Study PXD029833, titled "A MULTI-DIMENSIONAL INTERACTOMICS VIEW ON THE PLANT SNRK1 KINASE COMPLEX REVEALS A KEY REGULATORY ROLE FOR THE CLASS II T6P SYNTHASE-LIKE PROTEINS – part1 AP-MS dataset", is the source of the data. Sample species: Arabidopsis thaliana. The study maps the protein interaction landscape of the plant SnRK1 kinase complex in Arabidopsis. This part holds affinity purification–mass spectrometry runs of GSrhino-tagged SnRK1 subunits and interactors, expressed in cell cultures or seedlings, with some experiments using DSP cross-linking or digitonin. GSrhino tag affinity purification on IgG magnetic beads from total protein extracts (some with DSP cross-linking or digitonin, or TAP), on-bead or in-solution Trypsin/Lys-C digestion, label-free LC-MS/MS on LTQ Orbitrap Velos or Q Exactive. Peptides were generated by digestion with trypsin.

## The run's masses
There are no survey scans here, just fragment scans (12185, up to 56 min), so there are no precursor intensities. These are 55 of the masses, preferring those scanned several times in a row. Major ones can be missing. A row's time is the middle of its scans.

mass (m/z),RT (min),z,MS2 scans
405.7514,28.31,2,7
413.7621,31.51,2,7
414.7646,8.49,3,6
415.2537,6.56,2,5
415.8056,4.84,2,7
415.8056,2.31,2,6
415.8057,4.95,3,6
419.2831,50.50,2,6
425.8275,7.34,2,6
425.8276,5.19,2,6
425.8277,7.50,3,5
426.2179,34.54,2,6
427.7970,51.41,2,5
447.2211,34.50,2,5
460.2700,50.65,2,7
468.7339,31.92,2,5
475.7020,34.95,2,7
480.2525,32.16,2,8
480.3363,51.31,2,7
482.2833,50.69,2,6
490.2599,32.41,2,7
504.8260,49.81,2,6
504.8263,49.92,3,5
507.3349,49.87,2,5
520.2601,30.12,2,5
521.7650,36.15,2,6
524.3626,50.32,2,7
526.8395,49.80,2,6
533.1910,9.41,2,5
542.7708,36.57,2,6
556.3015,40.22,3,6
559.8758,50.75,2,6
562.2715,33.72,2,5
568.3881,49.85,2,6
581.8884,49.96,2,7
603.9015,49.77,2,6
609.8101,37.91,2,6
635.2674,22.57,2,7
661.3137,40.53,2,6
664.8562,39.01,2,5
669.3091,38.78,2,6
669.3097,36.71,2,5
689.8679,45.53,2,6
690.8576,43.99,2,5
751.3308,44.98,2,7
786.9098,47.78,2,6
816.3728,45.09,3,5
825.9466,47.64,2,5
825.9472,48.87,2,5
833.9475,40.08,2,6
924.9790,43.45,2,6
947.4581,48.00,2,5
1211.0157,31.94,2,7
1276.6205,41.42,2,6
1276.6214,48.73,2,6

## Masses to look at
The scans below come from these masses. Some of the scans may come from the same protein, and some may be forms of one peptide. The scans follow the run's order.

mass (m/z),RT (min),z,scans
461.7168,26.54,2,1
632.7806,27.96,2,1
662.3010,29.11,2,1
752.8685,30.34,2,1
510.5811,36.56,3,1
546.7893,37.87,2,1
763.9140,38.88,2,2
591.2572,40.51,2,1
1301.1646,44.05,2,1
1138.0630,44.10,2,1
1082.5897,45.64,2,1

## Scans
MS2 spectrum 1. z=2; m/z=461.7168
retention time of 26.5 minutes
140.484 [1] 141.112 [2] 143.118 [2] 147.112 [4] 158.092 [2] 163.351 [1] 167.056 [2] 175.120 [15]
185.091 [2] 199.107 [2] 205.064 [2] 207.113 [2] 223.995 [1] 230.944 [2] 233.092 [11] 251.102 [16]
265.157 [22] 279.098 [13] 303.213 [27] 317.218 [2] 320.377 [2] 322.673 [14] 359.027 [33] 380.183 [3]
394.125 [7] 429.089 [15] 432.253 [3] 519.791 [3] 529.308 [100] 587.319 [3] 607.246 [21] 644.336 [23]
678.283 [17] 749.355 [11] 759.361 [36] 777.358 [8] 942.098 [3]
Ranked matches:
#1 YDDPEKR (secure)
From: NADH dehydrogenase [ubiquinone] iron-sulfur protein 3 (NAD9, Q95748)
Fragment annotation:
529.308	y4
759.361	y6
303.213	y2
644.336	y5
265.157	y4(2+)
251.102	a2
175.120	y1
322.673	y5(2+)
279.098	b2
394.125	b3
432.253	y3
380.183	y6(2+)
158.092	y1-NH3

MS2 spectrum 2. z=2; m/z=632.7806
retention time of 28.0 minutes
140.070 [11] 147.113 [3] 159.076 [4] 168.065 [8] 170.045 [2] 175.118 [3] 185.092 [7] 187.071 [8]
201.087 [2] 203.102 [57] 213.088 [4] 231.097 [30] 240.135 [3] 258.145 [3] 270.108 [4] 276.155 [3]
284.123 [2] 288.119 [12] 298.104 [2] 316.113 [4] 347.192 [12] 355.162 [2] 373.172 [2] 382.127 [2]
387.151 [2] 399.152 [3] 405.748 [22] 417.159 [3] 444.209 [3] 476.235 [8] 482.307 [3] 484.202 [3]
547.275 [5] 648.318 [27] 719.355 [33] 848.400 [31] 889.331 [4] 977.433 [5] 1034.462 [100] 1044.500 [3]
Ranked matches:
#1 TEGEEATAEAEK (secure)
From: Peroxisomal and mitochondrial division factor 2 (PMD2, Q9SHJ6)
Fragment annotation:
1034.462	y10
203.102	a2
719.355	y7
848.400	y8
231.097	b2
648.318	y6
347.192	y3
288.119	b3
476.235	y4
187.071	int. EG
547.275	y5
977.433	y9
159.076	int. EG-CO
270.108	b3-H2O
316.113	int. EGE
213.088	b2-H2O
258.145	y2-H2O
147.113	y1
399.152	b4-H2O
417.159	b4
276.155	y2
387.151	int. GEEA
298.104	int. EGE-H2O
201.087	int. EA
373.172	int. EATA

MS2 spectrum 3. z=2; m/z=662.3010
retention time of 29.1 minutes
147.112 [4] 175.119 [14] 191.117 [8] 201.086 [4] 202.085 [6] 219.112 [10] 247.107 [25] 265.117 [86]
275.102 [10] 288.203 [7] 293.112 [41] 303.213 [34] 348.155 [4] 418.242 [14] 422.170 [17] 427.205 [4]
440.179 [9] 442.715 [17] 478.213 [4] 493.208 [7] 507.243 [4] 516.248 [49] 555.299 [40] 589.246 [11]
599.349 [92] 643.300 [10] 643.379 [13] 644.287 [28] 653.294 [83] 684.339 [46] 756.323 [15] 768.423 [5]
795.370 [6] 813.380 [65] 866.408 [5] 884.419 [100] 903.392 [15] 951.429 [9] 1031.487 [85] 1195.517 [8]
Ranked matches:
#1 EYFAEEHDRK (secure)
From: Zinc finger CCCH domain-containing protein 4 (At1g07360, Q9LNV5)
Fragment annotation:
884.419	y7
265.117	a2
1031.487	y8
653.294	precursor-H2O(2+)
813.380	y6
516.248	y8(2+)
684.339	y5
293.112	b2
555.299	y4
303.213	y2
442.715	y7(2+)
422.170	b3-H2O
418.242	y3
589.246	b9(2+)
275.102	b2-H2O
219.112	int. FA
440.179	b3
191.117	int. FA-CO
493.208	b4-H2O
795.370	y6-H2O
866.408	y7-H2O
348.155	int. FAE
147.112	y1
201.086	int. AE
507.243	y8-H2O(2+)

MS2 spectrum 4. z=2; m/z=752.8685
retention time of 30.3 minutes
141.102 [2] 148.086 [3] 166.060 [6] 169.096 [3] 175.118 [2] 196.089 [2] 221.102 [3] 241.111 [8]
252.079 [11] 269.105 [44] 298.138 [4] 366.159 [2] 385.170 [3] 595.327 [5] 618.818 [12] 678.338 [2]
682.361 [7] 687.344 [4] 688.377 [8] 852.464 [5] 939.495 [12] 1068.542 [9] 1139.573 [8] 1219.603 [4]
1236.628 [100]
Ranked matches:
#1 MHPAESVASPVSHR (secure)
From: SNF1-related protein kinase catalytic subunit alpha KIN10 (KIN10, Q38997)
Fragment annotation:
1236.628	y12
269.105	b2
618.818	y12(2+)
939.495	y9
1068.542	y10
1139.573	y11
241.111	a2
682.361	y6
595.327	y5
852.464	y8
298.138	int. PAE
1219.603	y12-NH3
687.344	y13(2+)
169.096	int. PA
385.170	int. PAES
175.118	y1
366.159	b3
141.102	int. PA-CO
678.338	y13-H2O(2+)

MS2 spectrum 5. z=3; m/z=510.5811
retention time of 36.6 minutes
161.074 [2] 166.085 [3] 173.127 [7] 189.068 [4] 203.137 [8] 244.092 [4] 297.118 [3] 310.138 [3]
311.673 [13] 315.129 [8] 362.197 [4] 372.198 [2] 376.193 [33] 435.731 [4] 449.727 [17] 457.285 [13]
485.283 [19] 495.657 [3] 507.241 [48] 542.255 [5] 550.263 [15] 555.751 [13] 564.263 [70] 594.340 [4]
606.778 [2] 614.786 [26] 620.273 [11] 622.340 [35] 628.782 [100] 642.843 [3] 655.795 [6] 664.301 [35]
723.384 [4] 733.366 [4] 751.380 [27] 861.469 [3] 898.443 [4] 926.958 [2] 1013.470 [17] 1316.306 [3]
Ranked matches:
#1 RTNLHEFDNEALA (secure)
From: SUPPRESSOR-OF-WHITE-APRICOT/SURP RNA-binding domain containing protein 1 (SWAP1, O49570)
Fragment annotation:
628.782	b10(2+)
564.263	b9(2+)
507.241	b8(2+)
664.301	b11(2+)
622.340	b5
376.193	b6(2+)
751.380	b6
485.283	b4
449.727	b7(2+)
1013.470	b8
311.673	b5(2+)
555.751	b9-NH3(2+)
457.285	a4
620.273	b10-NH3(2+)
203.137	y2
315.129	int. NEA
655.795	b11-NH3(2+)
723.384	a6
733.366	b6-H2O
594.340	a5
898.443	b7
244.092	int. NE
297.118	int. NEA-H2O
372.198	b3

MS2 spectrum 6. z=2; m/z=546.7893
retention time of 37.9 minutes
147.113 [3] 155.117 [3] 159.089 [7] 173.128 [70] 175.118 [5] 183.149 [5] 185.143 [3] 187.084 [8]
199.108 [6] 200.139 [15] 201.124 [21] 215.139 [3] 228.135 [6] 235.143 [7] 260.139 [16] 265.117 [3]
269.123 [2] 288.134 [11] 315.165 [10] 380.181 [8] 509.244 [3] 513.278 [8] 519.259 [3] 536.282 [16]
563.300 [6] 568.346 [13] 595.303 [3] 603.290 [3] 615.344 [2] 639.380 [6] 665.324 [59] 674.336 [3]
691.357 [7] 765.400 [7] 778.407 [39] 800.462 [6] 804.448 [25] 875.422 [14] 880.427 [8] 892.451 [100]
Ranked matches:
#1 SLNIERPTY (secure)
From: Tubulin alpha-6 chain (TUBA6, P29511)
Fragment annotation:
892.451	y7
173.128	a2
665.324	y5
778.407	y6
201.124	b2
536.282	y4
200.139	int. LN-CO
875.422	y7-NH3
315.165	b3
380.181	y3
513.278	int. NIER
228.135	int. LN
199.108	int. PT
519.259	y4-NH3
265.117	y2-H2O

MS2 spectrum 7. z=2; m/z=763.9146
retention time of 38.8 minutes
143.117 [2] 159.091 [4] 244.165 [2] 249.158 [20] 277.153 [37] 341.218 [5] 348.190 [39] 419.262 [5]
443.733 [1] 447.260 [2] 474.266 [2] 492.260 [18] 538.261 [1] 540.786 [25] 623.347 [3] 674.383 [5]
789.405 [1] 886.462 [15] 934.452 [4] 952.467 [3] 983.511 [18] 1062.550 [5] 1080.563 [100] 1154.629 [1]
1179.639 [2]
Ranked matches:
#1 YLAVPPPDTVQQAK (secure)
From: SNF1-related protein kinase catalytic subunit alpha KIN10 (KIN10, Q38997)
Fragment annotation:
1080.563	y10
348.190	b3
277.153	b2
540.786	y10(2+)
249.158	a2
492.260	y9(2+)
983.511	y9
886.462	y8
419.262	a4
674.383	y6
1062.550	y10-H2O
623.347	b6-H2O
447.260	b4
474.266	y4
1179.639	y11
443.733	y8(2+)
789.405	y7

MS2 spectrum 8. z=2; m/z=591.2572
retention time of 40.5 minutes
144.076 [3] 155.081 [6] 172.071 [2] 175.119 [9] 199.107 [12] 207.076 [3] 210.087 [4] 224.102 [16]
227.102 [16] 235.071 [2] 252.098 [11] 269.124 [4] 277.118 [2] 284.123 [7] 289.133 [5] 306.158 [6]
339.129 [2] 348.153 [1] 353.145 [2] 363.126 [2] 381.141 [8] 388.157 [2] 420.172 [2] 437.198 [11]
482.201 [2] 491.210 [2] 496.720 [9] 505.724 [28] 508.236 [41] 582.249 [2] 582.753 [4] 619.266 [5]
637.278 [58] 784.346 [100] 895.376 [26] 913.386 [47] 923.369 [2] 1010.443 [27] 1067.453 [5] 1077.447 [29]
Ranked matches:
#1 NGPEFEAMMR (secure)
From: SUPPRESSOR-OF-WHITE-APRICOT/SURP RNA-binding domain containing protein 1 (SWAP1, O49570)
Fragment annotation:
784.346	y6
637.278	y5
913.386	y7
508.236	y4
505.724	y8(2+)
1010.443	y8
895.376	y7-H2O
227.102	int. PE
199.107	int. PE-CO
437.198	y3
252.098	b3-NH3
496.720	y8-H2O(2+)
175.119	y1
381.141	b4-NH3
284.123	int. GPE
306.158	y2
155.081	int. GP
619.266	y5-H2O
1067.453	y9
289.133	y2-NH3
269.124	b3
144.076	a2
420.172	y3-NH3
582.249	precursor-H2O(2+)
172.071	b2
491.210	y4-NH3
277.118	int. EF
348.153	int. FEA

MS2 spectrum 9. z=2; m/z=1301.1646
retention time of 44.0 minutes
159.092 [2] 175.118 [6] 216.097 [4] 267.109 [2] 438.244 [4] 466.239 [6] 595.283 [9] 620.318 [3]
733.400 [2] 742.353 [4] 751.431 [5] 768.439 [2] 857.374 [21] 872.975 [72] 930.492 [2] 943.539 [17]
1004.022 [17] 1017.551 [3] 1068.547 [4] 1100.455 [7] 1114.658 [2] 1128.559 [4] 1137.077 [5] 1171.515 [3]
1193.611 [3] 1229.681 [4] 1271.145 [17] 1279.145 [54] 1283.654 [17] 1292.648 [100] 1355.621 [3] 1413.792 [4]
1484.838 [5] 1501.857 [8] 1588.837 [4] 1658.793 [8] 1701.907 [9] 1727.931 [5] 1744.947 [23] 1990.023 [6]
Ranked matches:
#1 TNLHEFDNEALAFRPILGSMLGR (secure)
From: SUPPRESSOR-OF-WHITE-APRICOT/SURP RNA-binding domain containing protein 1 (SWAP1, O49570)
Fragment annotation:
1292.648	precursor-NH3(2+)
872.975	y16(2+)
1744.947	y16
857.374	b7
943.539	y9
1004.022	y18(2+)
595.283	b5
1658.793	b14
1501.857	y14
1100.455	b9
1990.023	y18-NH3
175.118	y1
466.239	b4
1137.077	y20(2+)
1727.931	y16-NH3
751.431	y14(2+)
1484.838	y14-NH3
1068.547	y19(2+)
216.097	b2
1128.559	y20-NH3(2+)
438.244	a4
742.353	b6
1229.681	y11-NH3
1413.792	y13-NH3
1193.611	y21(2+)
1355.621	b12
620.318	y6
1171.515	b10
733.400	y7
930.492	y17(2+)
267.109	int. HE

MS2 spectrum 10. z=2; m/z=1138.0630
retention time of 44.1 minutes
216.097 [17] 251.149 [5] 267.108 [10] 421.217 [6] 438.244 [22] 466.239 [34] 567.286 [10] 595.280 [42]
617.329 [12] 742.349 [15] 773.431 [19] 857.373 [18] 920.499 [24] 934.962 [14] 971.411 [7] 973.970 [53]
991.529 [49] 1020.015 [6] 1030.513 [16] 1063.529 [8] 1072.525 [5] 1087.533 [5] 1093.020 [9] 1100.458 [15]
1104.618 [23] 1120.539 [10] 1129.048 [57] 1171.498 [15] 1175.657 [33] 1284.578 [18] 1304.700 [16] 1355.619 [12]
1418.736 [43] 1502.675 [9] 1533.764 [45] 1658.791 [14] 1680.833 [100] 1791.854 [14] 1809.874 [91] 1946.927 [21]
Compared with scan 9, this peptide measures about 326.20 Da lighter. Recurring here: that scan's b4, b5, b6, b7, b9, b10, b12 and b14. Moved by the same mass, divided by the ion's charge: scan 9's y9 to 617.329 (y6 here), y14 to 1175.657 (y11 here), y16 to 1418.736 (y13 here), y20(2+) to 973.970 (y17(2+) here), y21(2+) to 1030.513 (y18(2+) here).
Ranked matches:
#1 TNLHEFDNEALAFRPILGSM (secure)
From: SUPPRESSOR-OF-WHITE-APRICOT/SURP RNA-binding domain containing protein 1 (SWAP1, O49570)
Fragment annotation:
1680.833	y15
1809.874	y16
1129.048	precursor-H2O(2+)
973.970	y17(2+)
991.529	y9
1533.764	y14
1418.736	y13
595.280	b5
466.239	b4
1175.657	y11
920.499	y8
1104.618	y10
438.244	a4
1946.927	y17
773.431	y7
1284.578	b11
857.373	b7
216.097	b2
1030.513	y18(2+)
1304.700	y12
1100.458	b9
1171.498	b10
742.349	b6
1791.854	y16-H2O
1658.791	b14
934.962	b16(2+)
1355.619	b12
617.329	y6
567.286	a5
267.108	int. HE
1502.675	b13
1063.529	b19(2+)
971.411	b8
1020.015	b18(2+)
1087.533	y19(2+)
251.149	int. LH

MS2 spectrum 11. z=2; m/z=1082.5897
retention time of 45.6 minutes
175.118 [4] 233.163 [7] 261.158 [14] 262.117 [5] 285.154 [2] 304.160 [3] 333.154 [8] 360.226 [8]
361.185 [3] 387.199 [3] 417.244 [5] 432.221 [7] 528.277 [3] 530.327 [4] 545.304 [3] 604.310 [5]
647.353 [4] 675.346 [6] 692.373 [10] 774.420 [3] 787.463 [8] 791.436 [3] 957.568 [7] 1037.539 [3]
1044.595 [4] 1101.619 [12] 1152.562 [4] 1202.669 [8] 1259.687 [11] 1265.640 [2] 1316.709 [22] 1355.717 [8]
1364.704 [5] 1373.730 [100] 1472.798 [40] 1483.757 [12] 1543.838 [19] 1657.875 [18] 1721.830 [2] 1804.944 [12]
Ranked matches:
#1 FLVFNAVGGGTGSGLGSLLLER (secure)
From: Tubulin alpha-6 chain (TUBA6, P29511) (or a close relative)
Fragment annotation:
1373.730	y15
1472.798	y16
1316.709	y14
1543.838	y17
1657.875	y18
261.158	b2
1101.619	y11
1804.944	y19
1259.687	y13
692.373	b6
333.154	int. FNA
787.463	y7
1202.669	y12
360.226	b3
1355.717	y15-H2O
957.568	y9
432.221	int. VFNA
233.163	a2
675.346	b6-NH3
417.244	y3
604.310	b5-NH3
262.117	int. FN
530.327	y4
1044.595	y10
175.118	y1
304.160	y2
791.436	b7
774.420	b7-NH3
361.185	int. VFN
285.154	int. NAV

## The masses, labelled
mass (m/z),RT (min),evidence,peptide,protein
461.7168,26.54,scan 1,YDDPEKR,NAD9
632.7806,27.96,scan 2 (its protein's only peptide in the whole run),TEGEEATAEAEK,PMD2 (rests on one peptide)
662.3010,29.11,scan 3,EYFAEEHDRK,At1g07360
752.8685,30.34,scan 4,MHPAESVASPVSHR,KIN10
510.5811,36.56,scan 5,RTNLHEFDNEALA,SWAP1
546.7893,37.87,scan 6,SLNIERPTY,TUBA6
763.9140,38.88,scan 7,YLAVPPPDTVQQAK,KIN10
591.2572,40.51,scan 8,NGPEFEAMMR,SWAP1
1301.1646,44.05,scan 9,TNLHEFDNEALAFRPILGSMLGR,SWAP1
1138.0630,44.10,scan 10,TNLHEFDNEALAFRPILGSM,SWAP1
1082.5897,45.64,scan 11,FLVFNAVGGGTGSGLGSLLLER,TUBA6 (or a close relative)

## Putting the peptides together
- Scans 4 and 7: 2 peptides of SNF1-related protein kinase catalytic subunit alpha KIN10 (KIN10, Q38997). These scans cover residues 278-291 and 356-369 of its 512 residues.
- Scans 5, 8, 9 and 10: 4 peptides of SUPPRESSOR-OF-WHITE-APRICOT/SURP RNA-binding domain containing protein 1 (SWAP1, O49570). These scans cover residues 140-149 and 341-364 of its 650 residues.
- Scans 6 and 11: 2 peptides of Tubulin alpha-6 chain (TUBA6, P29511). These scans cover residues 135-156 and 216-224 of its 450 residues. 1 of the peptides could also come from a close relative.